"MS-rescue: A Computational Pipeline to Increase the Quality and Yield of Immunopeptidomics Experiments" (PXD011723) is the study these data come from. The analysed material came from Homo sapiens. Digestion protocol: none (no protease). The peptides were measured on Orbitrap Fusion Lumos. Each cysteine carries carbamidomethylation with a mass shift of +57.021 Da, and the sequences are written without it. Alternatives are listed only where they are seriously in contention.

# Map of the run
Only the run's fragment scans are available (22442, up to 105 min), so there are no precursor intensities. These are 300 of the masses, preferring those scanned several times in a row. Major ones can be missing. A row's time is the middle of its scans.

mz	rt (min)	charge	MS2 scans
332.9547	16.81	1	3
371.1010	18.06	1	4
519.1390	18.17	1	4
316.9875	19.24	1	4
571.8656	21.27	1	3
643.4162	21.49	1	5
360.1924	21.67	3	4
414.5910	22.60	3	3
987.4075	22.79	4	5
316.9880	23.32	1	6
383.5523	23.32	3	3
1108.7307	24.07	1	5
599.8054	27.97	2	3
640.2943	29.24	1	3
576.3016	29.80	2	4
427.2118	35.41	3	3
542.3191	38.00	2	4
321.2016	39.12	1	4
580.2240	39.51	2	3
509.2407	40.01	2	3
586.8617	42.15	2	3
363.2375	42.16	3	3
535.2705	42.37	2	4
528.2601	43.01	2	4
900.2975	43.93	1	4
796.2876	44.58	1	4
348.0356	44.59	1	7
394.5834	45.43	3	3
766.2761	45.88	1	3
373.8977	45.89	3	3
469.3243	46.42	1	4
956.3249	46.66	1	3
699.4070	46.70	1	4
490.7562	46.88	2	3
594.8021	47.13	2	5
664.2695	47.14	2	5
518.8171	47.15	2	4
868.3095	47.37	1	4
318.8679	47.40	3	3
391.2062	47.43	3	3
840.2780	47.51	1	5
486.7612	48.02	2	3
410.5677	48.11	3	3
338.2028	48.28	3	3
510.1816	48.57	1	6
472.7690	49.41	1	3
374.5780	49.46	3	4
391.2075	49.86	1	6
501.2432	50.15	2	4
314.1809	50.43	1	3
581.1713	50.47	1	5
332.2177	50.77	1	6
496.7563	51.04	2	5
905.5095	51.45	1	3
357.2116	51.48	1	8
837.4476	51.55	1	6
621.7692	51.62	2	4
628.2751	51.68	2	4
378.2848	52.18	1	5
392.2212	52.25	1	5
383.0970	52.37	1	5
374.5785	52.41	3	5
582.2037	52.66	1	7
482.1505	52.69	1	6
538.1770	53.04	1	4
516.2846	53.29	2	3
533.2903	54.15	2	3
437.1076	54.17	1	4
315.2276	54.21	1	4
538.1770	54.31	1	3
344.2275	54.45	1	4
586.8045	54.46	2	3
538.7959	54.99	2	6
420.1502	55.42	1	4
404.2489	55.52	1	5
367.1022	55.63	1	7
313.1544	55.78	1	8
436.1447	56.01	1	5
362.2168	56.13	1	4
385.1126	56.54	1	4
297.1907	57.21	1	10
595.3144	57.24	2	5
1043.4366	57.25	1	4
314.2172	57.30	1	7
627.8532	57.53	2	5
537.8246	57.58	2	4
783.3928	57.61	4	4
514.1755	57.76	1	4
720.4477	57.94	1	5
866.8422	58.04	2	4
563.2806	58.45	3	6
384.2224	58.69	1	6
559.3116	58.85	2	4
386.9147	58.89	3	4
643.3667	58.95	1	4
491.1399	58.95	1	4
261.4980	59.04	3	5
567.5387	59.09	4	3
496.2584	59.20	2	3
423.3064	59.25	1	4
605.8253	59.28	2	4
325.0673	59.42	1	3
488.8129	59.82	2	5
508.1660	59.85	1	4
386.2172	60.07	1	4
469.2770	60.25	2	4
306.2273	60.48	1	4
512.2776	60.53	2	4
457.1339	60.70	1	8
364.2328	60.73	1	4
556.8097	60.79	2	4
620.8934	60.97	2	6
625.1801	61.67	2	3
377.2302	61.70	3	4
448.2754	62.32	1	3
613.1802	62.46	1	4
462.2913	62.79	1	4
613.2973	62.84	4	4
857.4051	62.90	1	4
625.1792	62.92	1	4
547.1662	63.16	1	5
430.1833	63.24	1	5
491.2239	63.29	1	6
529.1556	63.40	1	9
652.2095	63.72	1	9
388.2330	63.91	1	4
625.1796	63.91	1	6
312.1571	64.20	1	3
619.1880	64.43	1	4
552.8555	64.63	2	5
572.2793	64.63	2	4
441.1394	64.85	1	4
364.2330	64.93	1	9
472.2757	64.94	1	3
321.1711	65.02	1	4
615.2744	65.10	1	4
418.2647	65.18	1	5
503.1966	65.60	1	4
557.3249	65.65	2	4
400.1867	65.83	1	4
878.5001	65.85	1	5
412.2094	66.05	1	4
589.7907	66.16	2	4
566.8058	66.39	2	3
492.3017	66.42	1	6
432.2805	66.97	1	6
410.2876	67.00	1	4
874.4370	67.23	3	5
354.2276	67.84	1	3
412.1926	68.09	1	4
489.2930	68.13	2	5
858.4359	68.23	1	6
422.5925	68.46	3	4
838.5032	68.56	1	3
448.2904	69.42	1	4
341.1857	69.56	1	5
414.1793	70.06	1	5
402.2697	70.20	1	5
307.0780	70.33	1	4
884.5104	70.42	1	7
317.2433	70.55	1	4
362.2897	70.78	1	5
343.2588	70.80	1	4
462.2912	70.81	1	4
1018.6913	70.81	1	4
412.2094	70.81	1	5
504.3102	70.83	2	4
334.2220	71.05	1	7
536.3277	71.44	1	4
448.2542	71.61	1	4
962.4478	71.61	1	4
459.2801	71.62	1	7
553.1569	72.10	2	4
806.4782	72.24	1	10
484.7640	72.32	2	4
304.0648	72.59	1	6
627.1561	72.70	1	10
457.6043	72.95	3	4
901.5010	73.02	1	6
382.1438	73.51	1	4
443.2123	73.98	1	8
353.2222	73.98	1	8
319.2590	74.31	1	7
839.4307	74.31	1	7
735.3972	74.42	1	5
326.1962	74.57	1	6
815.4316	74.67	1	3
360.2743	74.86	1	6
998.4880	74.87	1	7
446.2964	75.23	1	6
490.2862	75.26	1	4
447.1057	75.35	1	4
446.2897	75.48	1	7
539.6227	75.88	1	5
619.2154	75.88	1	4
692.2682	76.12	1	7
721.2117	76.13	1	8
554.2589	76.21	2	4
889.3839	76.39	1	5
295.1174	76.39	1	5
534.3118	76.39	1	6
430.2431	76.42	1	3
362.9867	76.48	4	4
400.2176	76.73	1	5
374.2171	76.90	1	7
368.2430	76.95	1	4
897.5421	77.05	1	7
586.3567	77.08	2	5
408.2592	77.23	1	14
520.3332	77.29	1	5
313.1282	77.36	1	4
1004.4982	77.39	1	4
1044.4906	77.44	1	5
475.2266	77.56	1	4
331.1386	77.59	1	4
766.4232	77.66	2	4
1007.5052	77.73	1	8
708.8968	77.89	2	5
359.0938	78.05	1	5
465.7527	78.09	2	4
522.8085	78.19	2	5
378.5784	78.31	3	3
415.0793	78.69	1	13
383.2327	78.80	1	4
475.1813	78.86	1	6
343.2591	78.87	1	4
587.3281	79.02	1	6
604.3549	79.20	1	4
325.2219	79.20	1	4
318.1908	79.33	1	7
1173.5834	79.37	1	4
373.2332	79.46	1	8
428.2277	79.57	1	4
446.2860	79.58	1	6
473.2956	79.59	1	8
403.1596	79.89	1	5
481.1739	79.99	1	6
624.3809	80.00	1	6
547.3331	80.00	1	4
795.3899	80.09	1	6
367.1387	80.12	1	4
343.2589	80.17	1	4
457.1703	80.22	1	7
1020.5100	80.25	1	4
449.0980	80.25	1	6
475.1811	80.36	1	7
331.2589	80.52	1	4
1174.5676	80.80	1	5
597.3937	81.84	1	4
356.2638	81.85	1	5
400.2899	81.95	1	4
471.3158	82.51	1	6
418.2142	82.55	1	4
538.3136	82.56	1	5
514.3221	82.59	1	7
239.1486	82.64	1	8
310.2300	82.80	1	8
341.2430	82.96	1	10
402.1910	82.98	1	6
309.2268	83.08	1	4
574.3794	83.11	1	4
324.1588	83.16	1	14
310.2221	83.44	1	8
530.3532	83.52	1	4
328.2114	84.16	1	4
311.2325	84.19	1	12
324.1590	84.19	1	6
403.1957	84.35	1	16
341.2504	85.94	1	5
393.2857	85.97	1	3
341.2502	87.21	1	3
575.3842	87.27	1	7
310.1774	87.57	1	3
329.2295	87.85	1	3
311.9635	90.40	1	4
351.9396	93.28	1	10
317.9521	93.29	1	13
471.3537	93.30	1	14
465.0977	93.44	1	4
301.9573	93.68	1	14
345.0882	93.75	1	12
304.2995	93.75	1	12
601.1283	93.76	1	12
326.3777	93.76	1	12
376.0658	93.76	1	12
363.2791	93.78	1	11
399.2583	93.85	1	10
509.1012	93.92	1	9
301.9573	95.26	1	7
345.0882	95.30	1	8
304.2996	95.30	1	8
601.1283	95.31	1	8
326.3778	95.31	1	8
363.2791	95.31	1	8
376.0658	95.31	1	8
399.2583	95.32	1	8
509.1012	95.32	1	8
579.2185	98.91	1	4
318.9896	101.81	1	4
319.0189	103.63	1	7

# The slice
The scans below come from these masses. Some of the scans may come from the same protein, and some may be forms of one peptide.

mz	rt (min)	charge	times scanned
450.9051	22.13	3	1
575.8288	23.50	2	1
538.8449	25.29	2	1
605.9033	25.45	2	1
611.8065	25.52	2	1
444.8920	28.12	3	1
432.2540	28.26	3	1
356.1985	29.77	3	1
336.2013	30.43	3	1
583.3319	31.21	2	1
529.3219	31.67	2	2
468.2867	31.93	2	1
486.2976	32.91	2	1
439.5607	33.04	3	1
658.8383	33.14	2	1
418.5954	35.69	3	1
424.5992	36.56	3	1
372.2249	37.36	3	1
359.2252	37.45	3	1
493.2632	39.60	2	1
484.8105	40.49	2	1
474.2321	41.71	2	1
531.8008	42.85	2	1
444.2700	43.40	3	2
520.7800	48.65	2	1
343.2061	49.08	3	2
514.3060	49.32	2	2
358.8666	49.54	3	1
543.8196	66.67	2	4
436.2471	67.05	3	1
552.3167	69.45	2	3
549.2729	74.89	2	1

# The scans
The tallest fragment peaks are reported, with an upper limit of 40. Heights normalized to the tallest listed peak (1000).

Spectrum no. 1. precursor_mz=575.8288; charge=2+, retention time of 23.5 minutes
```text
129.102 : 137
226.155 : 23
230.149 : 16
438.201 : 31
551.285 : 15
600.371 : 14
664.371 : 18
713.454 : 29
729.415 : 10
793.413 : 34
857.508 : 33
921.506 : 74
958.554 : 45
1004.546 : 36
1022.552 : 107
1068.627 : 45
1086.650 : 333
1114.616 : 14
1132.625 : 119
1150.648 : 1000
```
Interpretation: KTKELIGSM[+15.9949]K (0.99)
Protein: U3 small nucleolar RNA-associated protein 18 homolog (UTP18, Q9Y5J1)
Identified fragments: {"y(1)-H2O+": 129.102, "b(2)+": 230.149, "y(4)+": 438.201, "y(5)+": 551.285, "b(5)+": 600.371, "y(6)+": 664.371, "b(6)+": 713.454, "y(7)-CH4SO+": 729.415, "y(7)+": 793.413, "b(8)+": 857.508, "y(8)+": 921.506, "y(9)-CH4SO+": 958.554, "b(9)+": 1004.546, "y(9)+": 1022.552, "prec+": 1150.648}

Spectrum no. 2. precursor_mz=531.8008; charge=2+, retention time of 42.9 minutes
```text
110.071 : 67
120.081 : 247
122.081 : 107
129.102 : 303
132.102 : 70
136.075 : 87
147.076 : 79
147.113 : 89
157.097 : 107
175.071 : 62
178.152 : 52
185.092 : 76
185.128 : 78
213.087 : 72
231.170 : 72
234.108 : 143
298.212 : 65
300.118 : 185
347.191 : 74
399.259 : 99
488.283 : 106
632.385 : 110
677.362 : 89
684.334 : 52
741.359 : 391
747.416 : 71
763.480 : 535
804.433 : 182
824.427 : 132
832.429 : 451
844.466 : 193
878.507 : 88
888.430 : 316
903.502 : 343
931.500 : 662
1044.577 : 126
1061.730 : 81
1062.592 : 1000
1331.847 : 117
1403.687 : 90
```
Interpretation: SPDPHKGLVL (0.99)
Protein: Coronin-7 (CORO7, P57737)
Identified fragments: {"immonium H": 110.071, "y(1)+": 132.102, "a(2)+": 157.097, "b(2)+": 185.092, "y(2)+": 231.170, "b(3)+": 300.118, "y(9)++": 488.283, "PHKGLV internal": 632.385, "y(7)+": 763.480, "a(8)+": 804.433, "b(8)+": 832.429, "y(8)+": 878.507, "a(9)+": 903.502, "b(9)+": 931.500, "prec+": 1062.592}

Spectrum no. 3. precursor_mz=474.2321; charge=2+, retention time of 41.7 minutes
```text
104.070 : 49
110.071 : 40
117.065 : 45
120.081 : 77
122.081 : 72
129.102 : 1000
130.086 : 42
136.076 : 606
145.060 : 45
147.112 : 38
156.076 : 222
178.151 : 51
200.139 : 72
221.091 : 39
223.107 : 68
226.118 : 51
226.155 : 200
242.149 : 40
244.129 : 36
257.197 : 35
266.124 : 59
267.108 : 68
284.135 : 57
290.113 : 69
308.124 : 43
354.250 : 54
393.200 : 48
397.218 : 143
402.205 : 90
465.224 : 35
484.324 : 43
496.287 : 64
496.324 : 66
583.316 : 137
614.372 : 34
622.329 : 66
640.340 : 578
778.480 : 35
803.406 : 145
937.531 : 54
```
Interpretation: GSYGSVLQH (0.99)
Protein: Zinc finger and BTB domain-containing protein 34 (ZBTB34, Q8NCN2)
Identified fragments: {"immonium H": 110.071, "a(2)+": 117.065, "immonium Y": 136.076, "b(2)+": 145.060, "y(1)+": 156.076, "YG internal": 221.091, "GSV-H2O internal": 226.118, "LQ internal": 242.149, "GSV internal": 244.129, "y(2)-H2O+": 266.124, "y(2)-NH3+": 267.108, "y(2)+": 284.135, "b(3)-H2O+": 290.113, "b(3)+": 308.124, "y(7)-H2O++": 393.200, "y(3)+": 397.218, "y(7)++": 402.205, "prec-H2O++": 465.224, "y(4)+": 496.287, "y(5)+": 583.316, "y(6)-H2O+": 622.329, "y(6)+": 640.340, "y(7)+": 803.406}

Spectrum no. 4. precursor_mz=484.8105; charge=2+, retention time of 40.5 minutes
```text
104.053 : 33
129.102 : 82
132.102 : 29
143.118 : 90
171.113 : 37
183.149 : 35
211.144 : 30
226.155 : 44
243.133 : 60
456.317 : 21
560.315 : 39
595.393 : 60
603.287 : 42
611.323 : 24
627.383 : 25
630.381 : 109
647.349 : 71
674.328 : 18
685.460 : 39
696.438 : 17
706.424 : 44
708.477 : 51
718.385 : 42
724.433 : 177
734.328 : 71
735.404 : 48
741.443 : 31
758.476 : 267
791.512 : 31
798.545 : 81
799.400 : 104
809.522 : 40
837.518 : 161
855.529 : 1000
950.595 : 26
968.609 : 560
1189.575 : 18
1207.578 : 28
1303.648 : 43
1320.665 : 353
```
Interpretation: LPKGKALEL (0.95)
Protein: Zinc finger and BTB domain-containing protein 21 (ZBTB21, Q9ULJ3)
Identified fragments: {"y(1)+": 132.102, "a(2)+": 183.149, "b(2)+": 211.144, "PK internal": 226.155, "y(2)-H2O+": 243.133, "b(6)+": 595.393, "y(6)+": 630.381, "b(7)+": 708.477, "y(7)-NH3+": 741.443, "y(7)+": 758.476, "a(8)+": 809.522, "b(8)+": 837.518, "y(8)+": 855.529, "prec+": 968.609}

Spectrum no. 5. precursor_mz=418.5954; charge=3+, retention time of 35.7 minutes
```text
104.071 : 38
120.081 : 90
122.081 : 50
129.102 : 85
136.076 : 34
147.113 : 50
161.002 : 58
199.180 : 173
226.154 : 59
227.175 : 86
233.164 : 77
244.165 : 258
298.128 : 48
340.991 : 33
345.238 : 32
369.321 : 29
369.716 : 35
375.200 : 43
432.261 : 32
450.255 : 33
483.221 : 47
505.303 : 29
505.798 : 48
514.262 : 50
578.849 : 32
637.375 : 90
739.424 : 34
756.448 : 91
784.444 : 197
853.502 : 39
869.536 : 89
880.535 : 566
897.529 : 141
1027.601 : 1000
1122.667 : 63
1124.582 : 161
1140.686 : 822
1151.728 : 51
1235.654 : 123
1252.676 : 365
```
Interpretation: ILFPRKPSAPK (0.90)
Protein: Large ribosomal subunit protein eL13 (RPL13, P26373)
Identified fragments: {"immonium F": 120.081, "y(1)-H2O+": 129.102, "y(1)+": 147.113, "a(2)+": 199.180, "y(2)-H2O+": 226.154, "b(2)+": 227.175, "y(2)+": 244.165, "y(8)-NH3++": 432.261, "y(9)-H2O++": 505.303, "PRKPSA internal": 637.375, "y(8)+": 880.535, "y(9)+": 1027.601, "y(10)-H2O+": 1122.667, "y(10)+": 1140.686}

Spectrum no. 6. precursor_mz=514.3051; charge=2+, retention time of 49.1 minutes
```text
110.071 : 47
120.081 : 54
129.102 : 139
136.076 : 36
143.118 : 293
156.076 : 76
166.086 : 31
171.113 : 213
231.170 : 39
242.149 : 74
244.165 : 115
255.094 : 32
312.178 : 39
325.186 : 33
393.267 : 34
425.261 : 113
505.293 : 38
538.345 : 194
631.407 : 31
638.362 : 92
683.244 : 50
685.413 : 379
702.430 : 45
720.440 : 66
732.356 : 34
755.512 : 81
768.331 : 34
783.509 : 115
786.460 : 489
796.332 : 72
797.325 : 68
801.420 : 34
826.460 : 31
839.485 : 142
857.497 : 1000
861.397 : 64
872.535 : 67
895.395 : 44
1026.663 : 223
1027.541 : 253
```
Interpretation: AVATFLIRH (0.99)
Protein: Protein phosphatase methylesterase 1 (PPME1, Q9Y570)
Identified fragments: {"immonium H": 110.071, "immonium F": 120.081, "a(2)+": 143.118, "y(1)+": 156.076, "b(2)+": 171.113, "b(3)+": 242.149, "y(2)+": 312.178, "b(4)-H2O+": 325.186, "y(3)+": 425.261, "y(4)+": 538.345, "y(5)+": 685.413, "y(6)+": 786.460, "y(7)-H2O+": 839.485, "y(7)+": 857.497, "b(8)+": 872.535}

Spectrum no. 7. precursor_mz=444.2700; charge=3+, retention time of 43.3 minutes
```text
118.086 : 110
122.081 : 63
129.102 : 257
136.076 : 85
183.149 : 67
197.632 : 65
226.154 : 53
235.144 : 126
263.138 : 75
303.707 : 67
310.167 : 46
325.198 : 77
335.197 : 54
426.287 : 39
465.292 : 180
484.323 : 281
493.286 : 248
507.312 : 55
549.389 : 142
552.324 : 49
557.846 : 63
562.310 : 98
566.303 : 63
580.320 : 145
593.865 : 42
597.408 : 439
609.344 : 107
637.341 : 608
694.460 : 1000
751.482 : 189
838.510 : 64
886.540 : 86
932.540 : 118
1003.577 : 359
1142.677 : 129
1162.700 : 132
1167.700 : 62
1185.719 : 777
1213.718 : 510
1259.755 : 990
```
Interpretation: APRPASGPIRPIV (0.99)
Protein: Large ribosomal subunit protein eL13 (RPL13, P26373)
Identified fragments: {"y(1)+": 118.086, "b(7)-H2O++": 310.167, "b(3)+": 325.198, "a(5)+": 465.292, "y(4)+": 484.323, "b(5)+": 493.286, "a(6)+": 552.324, "b(6)-H2O+": 562.310, "PRPASG internal": 566.303, "b(6)+": 580.320, "y(5)+": 597.408, "a(7)+": 609.344, "b(7)+": 637.341, "y(6)+": 694.460, "y(7)+": 751.482, "y(8)+": 838.510, "b(10)+": 1003.577, "y(11)+": 1162.700, "a(12)+": 1185.719, "b(12)+": 1213.718, "y(12)+": 1259.755}

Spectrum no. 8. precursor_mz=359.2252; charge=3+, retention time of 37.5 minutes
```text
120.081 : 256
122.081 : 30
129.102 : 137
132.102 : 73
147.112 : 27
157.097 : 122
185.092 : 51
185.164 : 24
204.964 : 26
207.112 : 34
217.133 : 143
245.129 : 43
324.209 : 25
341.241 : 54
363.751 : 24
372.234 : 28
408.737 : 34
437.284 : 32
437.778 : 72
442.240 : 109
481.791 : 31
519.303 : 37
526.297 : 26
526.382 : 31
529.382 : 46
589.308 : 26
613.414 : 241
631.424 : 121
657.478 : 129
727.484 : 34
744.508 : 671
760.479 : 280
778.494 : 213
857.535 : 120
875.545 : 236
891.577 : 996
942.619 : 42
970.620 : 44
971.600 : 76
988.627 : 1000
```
Interpretation: SPFSKRIKL (0.90); alternatively LSPFSKRIK (0.10)
The fragments do not clearly separate these candidates.
Protein: BCL11 transcription factor A (BCL11A, Q9H165)
Identified fragments under the best match: {"immonium F": 120.081, "y(1)+": 132.102, "a(2)+": 157.097, "b(2)+": 185.092, "PF-CO internal": 217.133, "PF internal": 245.129, "y(6)-H2O++": 363.751, "SKR internal": 372.234, "b(7)++": 408.737, "y(7)-H2O++": 437.284, "y(7)-NH3++": 437.778, "FSKR internal": 519.303, "KRIK internal": 526.382, "y(4)+": 529.382, "y(5)+": 657.478, "y(6)-NH3+": 727.484, "y(6)+": 744.508, "y(7)+": 891.577, "y(8)-H2O+": 970.620, "y(8)-NH3+": 971.600, "y(8)+": 988.627}

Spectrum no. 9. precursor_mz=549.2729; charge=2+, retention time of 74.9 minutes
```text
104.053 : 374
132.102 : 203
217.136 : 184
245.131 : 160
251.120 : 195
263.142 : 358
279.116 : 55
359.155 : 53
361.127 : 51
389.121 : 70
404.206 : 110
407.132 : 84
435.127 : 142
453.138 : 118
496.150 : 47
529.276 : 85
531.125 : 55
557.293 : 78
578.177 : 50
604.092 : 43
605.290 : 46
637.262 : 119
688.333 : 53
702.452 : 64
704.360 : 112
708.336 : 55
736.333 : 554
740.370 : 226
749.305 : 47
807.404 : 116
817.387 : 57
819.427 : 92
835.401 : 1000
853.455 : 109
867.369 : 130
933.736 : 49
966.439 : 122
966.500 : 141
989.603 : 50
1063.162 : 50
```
Interpretation: MFDKDVVML (0.99)
Protein: E3 ubiquitin-protein ligase UBR2 (UBR2, Q8IWV8)
Identified fragments: {"immonium M": 104.053, "y(1)+": 132.102, "y(2)-H2O+": 245.131, "a(2)+": 251.120, "y(2)+": 263.142, "b(2)+": 279.116, "DKD internal": 359.155, "b(5)+": 637.262, "a(6)+": 708.336, "b(6)+": 736.333, "a(7)+": 807.404, "b(7)-H2O+": 817.387, "y(7)+": 819.427, "b(7)+": 835.401, "b(8)+": 966.439, "y(8)+": 966.500}

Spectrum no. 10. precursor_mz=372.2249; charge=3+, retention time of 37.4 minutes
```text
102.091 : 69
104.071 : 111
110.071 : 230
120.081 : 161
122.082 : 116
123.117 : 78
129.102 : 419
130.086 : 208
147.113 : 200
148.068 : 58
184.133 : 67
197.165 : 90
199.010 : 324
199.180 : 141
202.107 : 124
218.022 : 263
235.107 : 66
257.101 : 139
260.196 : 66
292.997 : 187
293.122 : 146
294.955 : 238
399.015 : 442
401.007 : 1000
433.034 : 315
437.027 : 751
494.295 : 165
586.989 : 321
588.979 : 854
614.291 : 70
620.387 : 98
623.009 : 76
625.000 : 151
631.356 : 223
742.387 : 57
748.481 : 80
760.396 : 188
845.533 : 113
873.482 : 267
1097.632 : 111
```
Interpretation: KLLEHSFIK (0.99)
Protein: Dual specificity mitogen-activated protein kinase kinase 7 (MAP2K7, O14733)
Identified fragments: {"immonium H": 110.071, "immonium F": 120.081, "y(1)-H2O+": 129.102, "y(1)-NH3+": 130.086, "y(1)+": 147.113, "y(2)+": 260.196, "y(4)+": 494.295, "y(5)+": 631.356, "y(6)-H2O+": 742.387, "y(6)+": 760.396, "y(7)+": 873.482}

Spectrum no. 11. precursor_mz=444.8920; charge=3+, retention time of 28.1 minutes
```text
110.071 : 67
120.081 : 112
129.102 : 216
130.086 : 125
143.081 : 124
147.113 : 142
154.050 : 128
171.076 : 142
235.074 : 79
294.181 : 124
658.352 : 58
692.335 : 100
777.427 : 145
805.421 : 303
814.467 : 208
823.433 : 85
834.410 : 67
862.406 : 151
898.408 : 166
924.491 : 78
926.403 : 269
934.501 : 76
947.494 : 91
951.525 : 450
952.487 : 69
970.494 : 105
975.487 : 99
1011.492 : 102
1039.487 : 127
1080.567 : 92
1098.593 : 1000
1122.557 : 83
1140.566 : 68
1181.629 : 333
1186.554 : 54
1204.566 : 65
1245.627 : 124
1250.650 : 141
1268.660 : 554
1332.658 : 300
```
Interpretation: SM[+15.9949]FHNRHLFK (0.99)
Protein: Protein arginine N-methyltransferase 1 (PRMT1, Q99873)
Identified fragments: {"immonium H": 110.071, "immonium F": 120.081, "y(1)-H2O+": 129.102, "y(1)-NH3+": 130.086, "y(1)+": 147.113, "b(2)-CH4SO+": 171.076, "b(2)+": 235.074, "y(2)+": 294.181, "y(6)+": 814.467, "b(7)-CH4SO+": 862.406, "a(7)+": 898.408, "b(7)+": 926.403, "y(7)-NH3+": 934.501, "y(7)+": 951.525, "b(8)-CH4SO+": 975.487, "a(8)+": 1011.492, "b(8)+": 1039.487, "y(8)+": 1098.593, "b(9)-CH4SO+": 1122.557, "y(9)-CH4SO+": 1181.629, "b(9)+": 1186.554, "y(9)+": 1245.627, "prec+": 1332.658}

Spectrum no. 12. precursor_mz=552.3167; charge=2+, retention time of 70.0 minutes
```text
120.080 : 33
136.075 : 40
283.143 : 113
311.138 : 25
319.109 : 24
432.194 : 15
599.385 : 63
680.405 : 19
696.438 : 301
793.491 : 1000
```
Interpretation: FYPPPRITL (0.90)
Protein: Protein Jade-3 (JADE3, Q92613)
Identified fragments: {"immonium F": 120.080, "immonium Y": 136.075, "a(2)+": 283.143, "b(2)+": 311.138, "y(5)+": 599.385, "y(6)+": 696.438, "y(7)+": 793.491}

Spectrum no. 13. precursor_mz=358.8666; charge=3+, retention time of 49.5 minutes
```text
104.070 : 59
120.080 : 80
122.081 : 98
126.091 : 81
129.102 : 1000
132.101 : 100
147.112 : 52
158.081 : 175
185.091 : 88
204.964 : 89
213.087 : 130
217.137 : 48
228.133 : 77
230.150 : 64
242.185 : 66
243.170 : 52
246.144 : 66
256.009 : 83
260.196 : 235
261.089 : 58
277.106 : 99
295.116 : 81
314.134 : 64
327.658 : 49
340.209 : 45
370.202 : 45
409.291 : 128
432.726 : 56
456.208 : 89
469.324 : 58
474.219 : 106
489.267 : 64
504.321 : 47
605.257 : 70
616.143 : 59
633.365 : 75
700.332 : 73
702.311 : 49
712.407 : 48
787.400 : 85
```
Interpretation: PDTKEMLKL (0.99)
Protein: Small ribosomal subunit protein eS17 (RPS17, P08708)
Identified fragments: {"y(1)+": 132.101, "a(2)+": 185.091, "b(2)+": 213.087, "y(2)-H2O+": 242.185, "y(2)-NH3+": 243.170, "y(2)+": 260.196, "b(3)+": 314.134, "DTKE internal": 474.219, "y(8)++": 489.267, "y(4)+": 504.321, "y(5)+": 633.365, "b(6)+": 702.311}

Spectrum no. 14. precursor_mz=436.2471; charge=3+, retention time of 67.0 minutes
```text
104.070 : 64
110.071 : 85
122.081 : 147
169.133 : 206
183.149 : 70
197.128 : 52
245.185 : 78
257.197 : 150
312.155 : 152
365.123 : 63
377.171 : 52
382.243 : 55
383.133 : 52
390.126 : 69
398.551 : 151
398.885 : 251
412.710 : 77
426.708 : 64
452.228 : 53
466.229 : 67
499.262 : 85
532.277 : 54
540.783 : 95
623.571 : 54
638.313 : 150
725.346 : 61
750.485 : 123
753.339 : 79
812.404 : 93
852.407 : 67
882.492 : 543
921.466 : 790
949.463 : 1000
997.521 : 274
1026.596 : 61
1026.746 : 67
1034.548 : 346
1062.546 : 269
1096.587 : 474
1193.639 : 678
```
Interpretation: LPVDWRGTHLL (0.99)
Protein: Equilibrative nucleoside transporter 4 (SLC29A4, Q7RTT9)
Identified fragments: {"immonium H": 110.071, "a(2)+": 183.149, "y(2)+": 245.185, "PVD internal": 312.155, "y(3)+": 382.243, "y(10)+++": 398.551, "y(8)++": 499.262, "y(7)+": 882.492, "y(8)+": 997.521, "a(9)+": 1034.548, "b(9)+": 1062.546, "y(9)+": 1096.587, "y(10)+": 1193.639}

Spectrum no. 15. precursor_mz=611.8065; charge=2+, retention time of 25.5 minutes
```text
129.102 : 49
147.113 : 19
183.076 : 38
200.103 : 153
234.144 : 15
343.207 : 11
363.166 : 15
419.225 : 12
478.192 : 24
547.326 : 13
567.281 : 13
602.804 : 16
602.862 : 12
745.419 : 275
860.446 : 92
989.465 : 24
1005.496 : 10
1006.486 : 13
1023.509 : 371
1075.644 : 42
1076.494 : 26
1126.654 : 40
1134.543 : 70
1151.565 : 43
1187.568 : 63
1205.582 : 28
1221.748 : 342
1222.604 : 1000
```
Interpretation: AQYDPTKNASK (0.99)
Protein: Tyrosine-protein kinase ITK/TSK (ITK, Q08881)
Identified fragments: {"y(1)-H2O+": 129.102, "y(1)+": 147.113, "b(2)-NH3+": 183.076, "b(2)+": 200.103, "y(2)+": 234.144, "b(3)+": 363.166, "y(4)+": 419.225, "b(4)+": 478.192, "y(10)-H2O++": 567.281, "prec-H2O++": 602.804, "y(7)+": 745.419, "y(8)+": 860.446, "b(9)+": 989.465, "y(9)-H2O+": 1005.496, "y(9)-NH3+": 1006.486, "y(9)+": 1023.509, "b(10)+": 1076.494, "y(10)-NH3+": 1134.543, "y(10)+": 1151.565, "prec+": 1222.604}

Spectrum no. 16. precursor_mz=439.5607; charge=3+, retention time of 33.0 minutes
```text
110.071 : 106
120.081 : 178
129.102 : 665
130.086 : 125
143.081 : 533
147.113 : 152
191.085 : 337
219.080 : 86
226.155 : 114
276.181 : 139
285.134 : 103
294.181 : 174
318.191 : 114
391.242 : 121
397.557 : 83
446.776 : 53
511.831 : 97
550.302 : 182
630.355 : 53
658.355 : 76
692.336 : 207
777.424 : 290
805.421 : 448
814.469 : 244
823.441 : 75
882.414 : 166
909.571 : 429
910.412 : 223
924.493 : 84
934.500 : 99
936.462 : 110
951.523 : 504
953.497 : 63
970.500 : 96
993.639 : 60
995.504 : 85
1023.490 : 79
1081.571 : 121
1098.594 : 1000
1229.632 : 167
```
Relative to scan 11, the neutral mass is about 15.99 Da lighter. Shared peaks include scan 11's y(1)+, y(2)+, y(6)+, y(7)+ and y(8)+. Shifted by that mass: scan 11's b(2)+ to 219.080, b(7)+ to 910.412, b(8)+ to 1023.490, y(9)+ to 1229.632.
Interpretation: SMFHNRHLFK (0.99)
Protein: Protein arginine N-methyltransferase 1 (PRMT1, Q99873)
Identified fragments: {"immonium H": 110.071, "immonium F": 120.081, "y(1)-H2O+": 129.102, "y(1)-NH3+": 130.086, "y(1)+": 147.113, "a(2)+": 191.085, "b(2)+": 219.080, "FH internal": 285.134, "y(2)+": 294.181, "y(6)+": 814.469, "a(7)+": 882.414, "b(7)+": 910.412, "y(7)-NH3+": 934.500, "y(7)+": 951.523, "a(8)+": 995.504, "b(8)+": 1023.490, "y(8)-NH3+": 1081.571, "y(8)+": 1098.594, "y(9)+": 1229.632}

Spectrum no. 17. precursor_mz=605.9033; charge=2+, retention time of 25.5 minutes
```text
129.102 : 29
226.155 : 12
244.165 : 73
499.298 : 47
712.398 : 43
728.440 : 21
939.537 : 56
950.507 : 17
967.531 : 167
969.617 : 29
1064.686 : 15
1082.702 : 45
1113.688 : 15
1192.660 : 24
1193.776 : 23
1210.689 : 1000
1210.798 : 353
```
Interpretation: KLLKPRSIQK (0.80); alternatively KIIKHFIKIA (0.10)
The fragments do not clearly separate these candidates.
Protein: Zinc finger protein 862 (ZNF862, O60290), if the peptide is right
Identified fragments under the best match: {"y(1)-H2O+": 129.102, "y(6)+": 728.440, "y(8)+": 969.617, "b(9)+": 1064.686, "y(9)+": 1082.702, "prec+": 1210.798}

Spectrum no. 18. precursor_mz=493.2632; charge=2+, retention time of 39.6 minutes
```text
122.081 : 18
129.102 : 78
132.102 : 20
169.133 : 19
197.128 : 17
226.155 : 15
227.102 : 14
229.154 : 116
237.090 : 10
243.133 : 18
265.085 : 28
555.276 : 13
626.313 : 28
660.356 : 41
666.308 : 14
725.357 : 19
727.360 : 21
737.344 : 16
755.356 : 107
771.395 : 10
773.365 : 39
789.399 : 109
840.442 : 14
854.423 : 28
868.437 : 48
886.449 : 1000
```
Interpretation: VPEEKAAEL (0.99)
Protein: TBC1 domain family member 23 (TBC1D23, Q9NUY8)
Identified fragments: {"y(1)+": 132.102, "a(2)+": 169.133, "b(2)+": 197.128, "PE internal": 227.102, "y(2)-H2O+": 243.133, "PEEKA internal": 555.276, "PEEKAA internal": 626.313, "y(6)+": 660.356, "y(7)-H2O+": 771.395, "y(7)+": 789.399, "b(8)+": 854.423, "y(8)-H2O+": 868.437, "y(8)+": 886.449}

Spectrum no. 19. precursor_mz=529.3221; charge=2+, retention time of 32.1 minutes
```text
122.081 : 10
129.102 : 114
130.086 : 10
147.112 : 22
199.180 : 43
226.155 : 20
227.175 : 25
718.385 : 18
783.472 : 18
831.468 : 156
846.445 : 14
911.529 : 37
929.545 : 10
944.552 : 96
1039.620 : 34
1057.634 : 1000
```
Interpretation: ILLERASQK (0.99)
Protein: Zinc finger CCCH domain-containing protein 11A (ZC3H11A, O75152)
Identified fragments: {"y(1)-H2O+": 129.102, "y(1)-NH3+": 130.086, "y(1)+": 147.112, "a(2)+": 199.180, "b(2)+": 227.175, "y(6)+": 718.385, "b(7)+": 783.472, "y(7)+": 831.468, "b(8)+": 911.529, "y(8)+": 944.552, "prec+": 1057.634}

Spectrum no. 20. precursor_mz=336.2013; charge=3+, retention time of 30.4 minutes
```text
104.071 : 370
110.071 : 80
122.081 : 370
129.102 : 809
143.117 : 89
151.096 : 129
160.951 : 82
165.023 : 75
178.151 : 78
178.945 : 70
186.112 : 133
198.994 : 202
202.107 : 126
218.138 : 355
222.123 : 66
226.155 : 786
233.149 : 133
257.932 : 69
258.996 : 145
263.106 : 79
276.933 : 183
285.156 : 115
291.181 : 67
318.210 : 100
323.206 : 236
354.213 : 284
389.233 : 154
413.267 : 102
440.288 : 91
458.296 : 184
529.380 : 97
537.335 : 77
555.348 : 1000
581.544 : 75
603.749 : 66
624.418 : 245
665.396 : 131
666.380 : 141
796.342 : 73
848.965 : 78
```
Interpretation: unassigned

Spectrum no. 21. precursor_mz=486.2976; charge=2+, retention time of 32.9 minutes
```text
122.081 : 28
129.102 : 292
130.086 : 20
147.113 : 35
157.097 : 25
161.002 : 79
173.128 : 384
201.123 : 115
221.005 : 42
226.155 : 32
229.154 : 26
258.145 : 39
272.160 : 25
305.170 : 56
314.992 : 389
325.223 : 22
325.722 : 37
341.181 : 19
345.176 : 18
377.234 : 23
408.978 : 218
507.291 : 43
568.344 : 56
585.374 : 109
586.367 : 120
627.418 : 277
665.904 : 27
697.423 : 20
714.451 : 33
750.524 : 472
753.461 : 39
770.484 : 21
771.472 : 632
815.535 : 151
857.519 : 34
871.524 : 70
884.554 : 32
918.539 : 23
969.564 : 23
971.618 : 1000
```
Interpretation: SIGSPVKVGK (0.99)
Protein: Protein disulfide-isomerase TMX3 (TMX3, Q96JJ7)
Identified fragments: {"y(1)-H2O+": 129.102, "y(1)-NH3+": 130.086, "y(1)+": 147.113, "a(2)+": 173.128, "b(2)+": 201.123, "b(3)+": 258.145, "PVK internal": 325.223, "GSPV internal": 341.181, "b(4)+": 345.176, "y(8)-H2O++": 377.234, "y(6)+": 627.418, "y(7)-NH3+": 697.423, "y(7)+": 714.451, "y(8)-H2O+": 753.461, "y(8)+": 771.472, "y(9)+": 884.554}

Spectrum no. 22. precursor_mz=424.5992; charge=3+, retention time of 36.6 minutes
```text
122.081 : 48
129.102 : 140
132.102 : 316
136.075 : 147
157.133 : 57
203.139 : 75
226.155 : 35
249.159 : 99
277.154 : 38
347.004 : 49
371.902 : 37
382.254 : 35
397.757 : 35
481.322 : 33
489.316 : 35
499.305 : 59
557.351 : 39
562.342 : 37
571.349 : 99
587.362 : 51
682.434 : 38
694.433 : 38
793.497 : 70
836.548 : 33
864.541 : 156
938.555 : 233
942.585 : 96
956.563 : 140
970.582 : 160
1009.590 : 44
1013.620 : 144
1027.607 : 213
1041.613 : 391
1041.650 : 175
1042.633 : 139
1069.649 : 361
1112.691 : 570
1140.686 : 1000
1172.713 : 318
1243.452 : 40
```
Interpretation: VPRKSPKYLAL (0.99)
Protein: Pogo transposable element with ZNF domain (POGZ, Q7Z3K3)
Identified fragments: {"y(1)+": 132.102, "immonium Y": 136.075, "y(2)+": 203.139, "PK internal": 226.155, "YL-CO internal": 249.159, "YL internal": 277.154, "PRK internal": 382.254, "b(4)+": 481.322, "PRKSPK internal": 694.433, "b(7)+": 793.497, "b(8)-H2O+": 938.555, "b(8)+": 956.563, "a(9)+": 1041.650, "b(9)+": 1069.649, "a(10)+": 1112.691, "b(10)+": 1140.686, "y(10)+": 1172.713}

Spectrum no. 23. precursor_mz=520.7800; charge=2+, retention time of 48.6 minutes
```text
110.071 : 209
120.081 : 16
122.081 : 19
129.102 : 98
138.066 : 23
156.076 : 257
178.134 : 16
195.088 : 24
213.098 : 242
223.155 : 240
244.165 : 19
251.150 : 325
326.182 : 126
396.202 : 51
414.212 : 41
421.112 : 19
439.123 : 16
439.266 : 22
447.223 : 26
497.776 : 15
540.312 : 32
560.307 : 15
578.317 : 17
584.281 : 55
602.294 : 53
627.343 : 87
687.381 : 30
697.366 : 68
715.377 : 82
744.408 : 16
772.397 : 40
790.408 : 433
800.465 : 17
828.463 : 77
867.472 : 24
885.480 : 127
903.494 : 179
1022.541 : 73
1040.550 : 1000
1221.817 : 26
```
Interpretation: HLYSTILGH (0.99)
Protein: Transmembrane protein 248 (TMEM248, Q9NWD8)
Identified fragments: {"immonium H": 110.071, "y(1)-H2O+": 138.066, "y(1)+": 156.076, "y(2)-H2O+": 195.088, "y(2)+": 213.098, "a(2)+": 223.155, "b(2)+": 251.150, "y(3)+": 326.182, "b(3)-H2O+": 396.202, "b(3)+": 414.212, "y(4)+": 439.266, "y(5)+": 540.312, "b(5)-H2O+": 584.281, "b(5)+": 602.294, "y(6)+": 627.343, "a(6)+": 687.381, "b(6)-H2O+": 697.366, "b(6)+": 715.377, "y(7)-H2O+": 772.397, "y(7)+": 790.408, "a(7)+": 800.465, "b(7)+": 828.463, "b(8)-H2O+": 867.472, "b(8)+": 885.480, "y(8)+": 903.494, "prec+": 1040.550}

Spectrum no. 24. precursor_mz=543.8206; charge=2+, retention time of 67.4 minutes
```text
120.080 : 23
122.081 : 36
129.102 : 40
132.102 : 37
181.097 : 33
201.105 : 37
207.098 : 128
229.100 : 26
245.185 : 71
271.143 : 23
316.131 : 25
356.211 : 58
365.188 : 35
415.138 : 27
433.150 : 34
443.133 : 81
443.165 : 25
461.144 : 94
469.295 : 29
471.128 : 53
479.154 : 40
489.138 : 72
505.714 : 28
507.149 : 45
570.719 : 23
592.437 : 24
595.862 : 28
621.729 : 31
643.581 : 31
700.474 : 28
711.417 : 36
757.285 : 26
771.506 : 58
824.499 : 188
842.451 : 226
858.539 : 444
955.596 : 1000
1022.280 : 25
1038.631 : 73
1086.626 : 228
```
Interpretation: MPSASRVILL (0.99)
Protein: Cullin-7 (CUL7, Q14999) (or a close relative)
Identified fragments: {"y(1)+": 132.102, "a(2)+": 201.105, "b(2)+": 229.100, "y(2)+": 245.185, "b(3)+": 316.131, "b(7)++": 365.188, "y(9)-H2O++": 469.295, "y(6)+": 700.474, "y(7)+": 771.506, "b(8)+": 842.451, "y(8)+": 858.539, "y(9)+": 955.596, "prec+": 1086.626}

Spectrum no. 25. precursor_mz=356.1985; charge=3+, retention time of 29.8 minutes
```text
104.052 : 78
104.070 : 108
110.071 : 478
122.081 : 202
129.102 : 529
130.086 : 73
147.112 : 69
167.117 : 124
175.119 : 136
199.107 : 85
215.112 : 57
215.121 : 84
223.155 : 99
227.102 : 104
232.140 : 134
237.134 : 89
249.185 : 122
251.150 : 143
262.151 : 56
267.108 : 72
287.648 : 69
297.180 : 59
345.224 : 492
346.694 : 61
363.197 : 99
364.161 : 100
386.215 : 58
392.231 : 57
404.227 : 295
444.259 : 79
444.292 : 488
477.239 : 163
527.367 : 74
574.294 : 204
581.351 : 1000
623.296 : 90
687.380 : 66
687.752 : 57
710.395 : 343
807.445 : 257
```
Interpretation: KMPEHVLGR (0.99)
Protein: Dual specificity mitogen-activated protein kinase kinase 5 (MAP2K5, Q13163)
Identified fragments: {"immonium M": 104.052, "immonium H": 110.071, "y(1)+": 175.119, "PE-CO internal": 199.107, "y(2)-NH3+": 215.112, "PE internal": 227.102, "y(2)+": 232.140, "HV internal": 237.134, "EH internal": 267.108, "y(3)+": 345.224, "y(6)-H2O++": 346.694, "PEH internal": 364.161, "y(7)++": 404.227, "y(4)+": 444.292, "y(5)+": 581.351, "b(5)+": 623.296, "y(6)+": 710.395, "y(7)+": 807.445}

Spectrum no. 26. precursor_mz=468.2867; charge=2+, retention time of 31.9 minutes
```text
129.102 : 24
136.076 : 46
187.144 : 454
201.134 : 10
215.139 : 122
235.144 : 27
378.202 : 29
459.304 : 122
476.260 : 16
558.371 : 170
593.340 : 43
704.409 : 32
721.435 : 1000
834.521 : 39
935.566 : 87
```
Interpretation: TIYVGRVK (0.99)
Protein: Retinoblastoma-like protein 1 (RBL1, P28749)
Identified fragments: {"y(1)-H2O+": 129.102, "immonium Y": 136.076, "a(2)+": 187.144, "b(2)+": 215.139, "b(3)+": 378.202, "y(4)+": 459.304, "YVGR internal": 476.260, "y(5)+": 558.371, "y(6)-NH3+": 704.409, "y(6)+": 721.435, "y(7)+": 834.521, "prec+": 935.566}

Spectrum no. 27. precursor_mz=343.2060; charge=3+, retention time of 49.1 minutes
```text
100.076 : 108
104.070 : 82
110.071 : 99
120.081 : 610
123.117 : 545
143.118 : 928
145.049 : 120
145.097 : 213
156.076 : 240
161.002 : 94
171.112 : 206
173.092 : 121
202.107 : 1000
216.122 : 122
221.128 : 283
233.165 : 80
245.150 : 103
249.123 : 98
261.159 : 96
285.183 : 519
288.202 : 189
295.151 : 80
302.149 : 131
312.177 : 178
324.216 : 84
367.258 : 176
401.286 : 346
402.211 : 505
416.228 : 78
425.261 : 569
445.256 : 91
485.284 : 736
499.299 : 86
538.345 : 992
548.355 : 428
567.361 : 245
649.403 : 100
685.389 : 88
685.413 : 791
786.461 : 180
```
Same neutral mass as scan 6, at another charge and at about the same time. Shared peaks include that scan's b(2)+, y(1)+, y(2)+, y(3)+, y(4)+, y(5)+ and y(6)+.
Interpretation: AVATFLIRH (0.99)
Protein: Protein phosphatase methylesterase 1 (PPME1, Q9Y570)
Identified fragments: {"immonium H": 110.071, "immonium F": 120.081, "a(2)+": 143.118, "AT-CO internal": 145.097, "y(1)+": 156.076, "b(2)+": 171.112, "AT internal": 173.092, "TF-CO internal": 221.128, "FL-CO internal": 233.165, "TF internal": 249.123, "FL internal": 261.159, "y(2)-NH3+": 295.151, "y(2)+": 312.177, "y(3)+": 425.261, "y(4)+": 538.345, "y(5)+": 685.413, "y(6)+": 786.461}

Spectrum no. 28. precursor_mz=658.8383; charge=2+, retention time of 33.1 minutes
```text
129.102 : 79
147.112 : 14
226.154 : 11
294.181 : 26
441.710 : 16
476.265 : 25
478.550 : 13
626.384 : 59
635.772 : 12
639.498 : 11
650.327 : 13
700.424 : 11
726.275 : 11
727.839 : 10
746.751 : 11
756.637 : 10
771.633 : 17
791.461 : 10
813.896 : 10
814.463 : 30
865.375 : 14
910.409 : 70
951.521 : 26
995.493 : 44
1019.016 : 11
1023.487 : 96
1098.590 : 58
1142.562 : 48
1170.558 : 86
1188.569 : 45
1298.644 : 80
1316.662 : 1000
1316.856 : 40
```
Same neutral mass as scan 16, at another charge and at about the same time. Shared peaks include scan 16's b(7)+, b(8)+, y(1)+, y(2)+, y(6)+, y(7)+ and y(8)+.
Interpretation: SMFHNRHLFK (0.99)
Protein: Protein arginine N-methyltransferase 1 (PRMT1, Q99873)
Identified fragments: {"y(1)-H2O+": 129.102, "y(1)+": 147.112, "y(2)+": 294.181, "y(7)++": 476.265, "prec-NH3++": 650.327, "y(5)+": 700.424, "y(6)+": 814.463, "b(7)+": 910.409, "y(7)+": 951.521, "a(8)+": 995.493, "b(8)+": 1023.487, "y(8)+": 1098.590, "a(9)+": 1142.562, "b(9)+": 1170.558, "prec+": 1316.662}

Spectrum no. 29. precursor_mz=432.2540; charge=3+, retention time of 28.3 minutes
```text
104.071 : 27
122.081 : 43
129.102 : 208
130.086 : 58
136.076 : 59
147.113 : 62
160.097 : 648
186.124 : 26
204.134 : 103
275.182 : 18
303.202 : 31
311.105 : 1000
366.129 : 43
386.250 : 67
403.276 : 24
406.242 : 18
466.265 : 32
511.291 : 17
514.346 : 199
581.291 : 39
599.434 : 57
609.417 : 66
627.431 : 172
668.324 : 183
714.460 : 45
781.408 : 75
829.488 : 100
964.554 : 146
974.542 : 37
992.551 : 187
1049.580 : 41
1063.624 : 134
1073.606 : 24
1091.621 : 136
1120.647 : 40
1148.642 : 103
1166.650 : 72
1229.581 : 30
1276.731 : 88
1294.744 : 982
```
Interpretation: RTKKLSDYVGK (0.99)
Protein: Cilia- and flagella-associated protein 298 (CFAP298, P57076)
Identified fragments: {"y(1)-H2O+": 129.102, "y(1)-NH3+": 130.086, "immonium Y": 136.076, "y(1)+": 147.113, "y(2)-H2O+": 186.124, "y(2)+": 204.134, "y(3)+": 303.202, "SDY internal": 366.129, "b(3)+": 386.250, "b(7)-H2O++": 406.242, "y(4)+": 466.265, "b(4)+": 514.346, "y(5)+": 581.291, "a(5)+": 599.434, "b(5)-H2O+": 609.417, "b(5)+": 627.431, "y(6)+": 668.324, "b(6)+": 714.460, "y(7)+": 781.408, "b(7)+": 829.488, "a(8)+": 964.554, "b(8)-H2O+": 974.542, "b(8)+": 992.551, "a(9)+": 1063.624, "b(9)-H2O+": 1073.606, "b(9)+": 1091.621, "a(10)+": 1120.647, "b(10)+": 1148.642, "prec+": 1294.744}

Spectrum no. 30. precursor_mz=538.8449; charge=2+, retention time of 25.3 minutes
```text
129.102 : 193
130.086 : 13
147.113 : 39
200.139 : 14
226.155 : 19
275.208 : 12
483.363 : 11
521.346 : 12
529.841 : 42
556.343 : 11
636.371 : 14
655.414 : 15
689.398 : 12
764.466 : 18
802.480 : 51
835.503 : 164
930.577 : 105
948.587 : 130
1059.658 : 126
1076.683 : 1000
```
Interpretation: KIAKDVFKK (0.99)
Protein: Long-chain fatty acid transport protein 4 (SLC27A4, Q6P1M0)
Identified fragments: {"y(1)-H2O+": 129.102, "y(1)-NH3+": 130.086, "y(1)+": 147.113, "y(2)+": 275.208, "y(4)+": 521.346, "prec-H2O++": 529.841, "b(5)+": 556.343, "y(5)+": 636.371, "b(6)+": 655.414, "y(6)+": 764.466, "b(7)+": 802.480, "y(7)+": 835.503, "b(8)+": 930.577, "y(8)+": 948.587, "prec+": 1076.683}

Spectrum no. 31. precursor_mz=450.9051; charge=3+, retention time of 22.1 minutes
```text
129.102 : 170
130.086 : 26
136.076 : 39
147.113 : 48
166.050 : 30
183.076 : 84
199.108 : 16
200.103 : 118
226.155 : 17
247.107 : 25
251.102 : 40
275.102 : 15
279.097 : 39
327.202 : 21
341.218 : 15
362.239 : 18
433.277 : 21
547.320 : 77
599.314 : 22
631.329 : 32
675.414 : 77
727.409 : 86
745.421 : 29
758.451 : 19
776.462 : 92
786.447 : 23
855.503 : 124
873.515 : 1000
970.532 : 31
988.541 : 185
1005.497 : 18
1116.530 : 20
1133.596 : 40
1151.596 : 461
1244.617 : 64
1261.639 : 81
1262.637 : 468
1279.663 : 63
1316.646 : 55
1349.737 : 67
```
Against scan 15, the neutral mass is about 128.10 Da heavier. The peaks in common include scan 15's b(2)+ and y(1)+. Moved by the same mass: scan 15's y(2)+ to 362.239 (y(3)+ here), y(4)+ to 547.320 (y(5)+ here), y(7)+ to 873.515 (y(8)+ here), y(8)+ to 988.541 (y(9)+ here), y(9)+ to 1151.596 (y(10)+ here).
Interpretation: AQYDPTKNASKK (0.99)
Protein: Tyrosine-protein kinase ITK/TSK (ITK, Q08881)
Identified fragments: {"y(1)-H2O+": 129.102, "y(1)-NH3+": 130.086, "immonium Y": 136.076, "y(1)+": 147.113, "b(2)-NH3+": 183.076, "PT internal": 199.108, "b(2)+": 200.103, "YD-CO internal": 251.102, "YD internal": 279.097, "PTK internal": 327.202, "y(3)+": 362.239, "y(4)+": 433.277, "y(5)+": 547.320, "PTKNAS internal": 599.314, "y(11)-H2O++": 631.329, "y(6)+": 675.414, "y(7)-H2O+": 758.451, "y(7)+": 776.462, "y(8)-H2O+": 855.503, "y(8)+": 873.515, "y(9)-H2O+": 970.532, "y(9)+": 988.541, "y(10)-H2O+": 1133.596, "y(10)+": 1151.596, "y(11)-NH3+": 1262.637, "y(11)+": 1279.663}

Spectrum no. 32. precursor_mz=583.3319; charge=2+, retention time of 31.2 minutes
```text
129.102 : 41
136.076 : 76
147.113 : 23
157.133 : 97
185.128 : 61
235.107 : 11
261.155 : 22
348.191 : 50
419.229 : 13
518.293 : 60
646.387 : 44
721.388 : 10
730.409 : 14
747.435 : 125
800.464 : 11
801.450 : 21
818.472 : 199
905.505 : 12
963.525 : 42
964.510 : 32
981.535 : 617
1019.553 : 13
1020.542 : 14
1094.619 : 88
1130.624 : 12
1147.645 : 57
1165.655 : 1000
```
Interpretation: ALYATKGSLNK (0.99)
Protein: Tetratricopeptide repeat protein 14 (TTC14, Q96N46)
Identified fragments: {"y(1)-H2O+": 129.102, "immonium Y": 136.076, "y(1)+": 147.113, "a(2)+": 157.133, "b(2)+": 185.128, "YA internal": 235.107, "y(2)+": 261.155, "b(3)+": 348.191, "b(4)+": 419.229, "y(5)+": 518.293, "y(6)+": 646.387, "y(7)-NH3+": 730.409, "y(7)+": 747.435, "y(8)-H2O+": 800.464, "y(8)-NH3+": 801.450, "y(8)+": 818.472, "b(9)+": 905.505, "y(9)-H2O+": 963.525, "y(9)-NH3+": 964.510, "y(9)+": 981.535, "b(10)+": 1019.553, "y(10)+": 1094.619, "prec+": 1165.655}

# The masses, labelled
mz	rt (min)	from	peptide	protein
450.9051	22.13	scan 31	AQYDPTKNASKK	ITK
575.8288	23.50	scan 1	KTKELIGSM[+15.9949]K	UTP18
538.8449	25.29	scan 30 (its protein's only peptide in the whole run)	KIAKDVFKK	SLC27A4 (rests on one peptide)
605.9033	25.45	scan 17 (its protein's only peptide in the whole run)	KLLKPRSIQK (uncertain)	ZNF862, if the peptide is right (rests on one peptide)
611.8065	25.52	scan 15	AQYDPTKNASK	ITK
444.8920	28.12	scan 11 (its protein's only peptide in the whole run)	SM[+15.9949]FHNRHLFK	PRMT1 (rests on one peptide)
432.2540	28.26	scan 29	RTKKLSDYVGK	CFAP298
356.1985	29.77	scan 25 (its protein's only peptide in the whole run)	KMPEHVLGR	MAP2K5 (rests on one peptide)
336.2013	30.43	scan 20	no label	-
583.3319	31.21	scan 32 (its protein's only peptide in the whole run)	ALYATKGSLNK	TTC14 (rests on one peptide)
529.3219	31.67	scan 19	ILLERASQK	ZC3H11A
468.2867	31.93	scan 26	TIYVGRVK	RBL1
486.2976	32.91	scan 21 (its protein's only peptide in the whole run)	SIGSPVKVGK	TMX3 (rests on one peptide)
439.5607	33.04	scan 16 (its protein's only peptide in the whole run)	SMFHNRHLFK	PRMT1 (rests on one peptide)
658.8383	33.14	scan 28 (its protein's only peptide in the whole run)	SMFHNRHLFK	PRMT1 (rests on one peptide)
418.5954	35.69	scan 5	ILFPRKPSAPK	RPL13
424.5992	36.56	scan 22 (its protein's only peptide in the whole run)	VPRKSPKYLAL	POGZ (rests on one peptide)
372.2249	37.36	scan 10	KLLEHSFIK	MAP2K7
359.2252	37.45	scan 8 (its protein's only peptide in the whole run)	SPFSKRIKL	BCL11A (rests on one peptide)
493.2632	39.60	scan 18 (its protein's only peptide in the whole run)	VPEEKAAEL	TBC1D23 (rests on one peptide)
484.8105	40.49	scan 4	LPKGKALEL	ZBTB21
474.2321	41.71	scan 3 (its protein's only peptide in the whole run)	GSYGSVLQH	ZBTB34 (rests on one peptide)
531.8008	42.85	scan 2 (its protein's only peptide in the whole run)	SPDPHKGLVL	CORO7 (rests on one peptide)
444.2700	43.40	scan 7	APRPASGPIRPIV	RPL13
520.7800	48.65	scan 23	HLYSTILGH	TMEM248
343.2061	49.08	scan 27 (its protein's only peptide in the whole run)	AVATFLIRH	PPME1 (rests on one peptide)
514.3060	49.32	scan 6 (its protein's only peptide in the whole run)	AVATFLIRH	PPME1 (rests on one peptide)
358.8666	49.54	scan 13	PDTKEMLKL	RPS17
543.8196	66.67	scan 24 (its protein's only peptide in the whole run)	MPSASRVILL	CUL7 (or a close relative) (rests on one peptide)
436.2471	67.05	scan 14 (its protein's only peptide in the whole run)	LPVDWRGTHLL	SLC29A4 (rests on one peptide)
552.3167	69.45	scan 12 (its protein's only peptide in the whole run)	FYPPPRITL	JADE3 (rests on one peptide)
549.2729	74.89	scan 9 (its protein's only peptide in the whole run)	MFDKDVVML	UBR2 (rests on one peptide)

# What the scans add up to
- Scans 5 and 7: 2 peptides of Large ribosomal subunit protein eL13 (RPL13, P26373). These scans cover residues 47-59 and 125-135 of its 211 residues.
- Scans 15 and 31: 2 peptides of Tyrosine-protein kinase ITK/TSK (ITK, Q08881). These scans cover residues 144-155 of its 620 residues.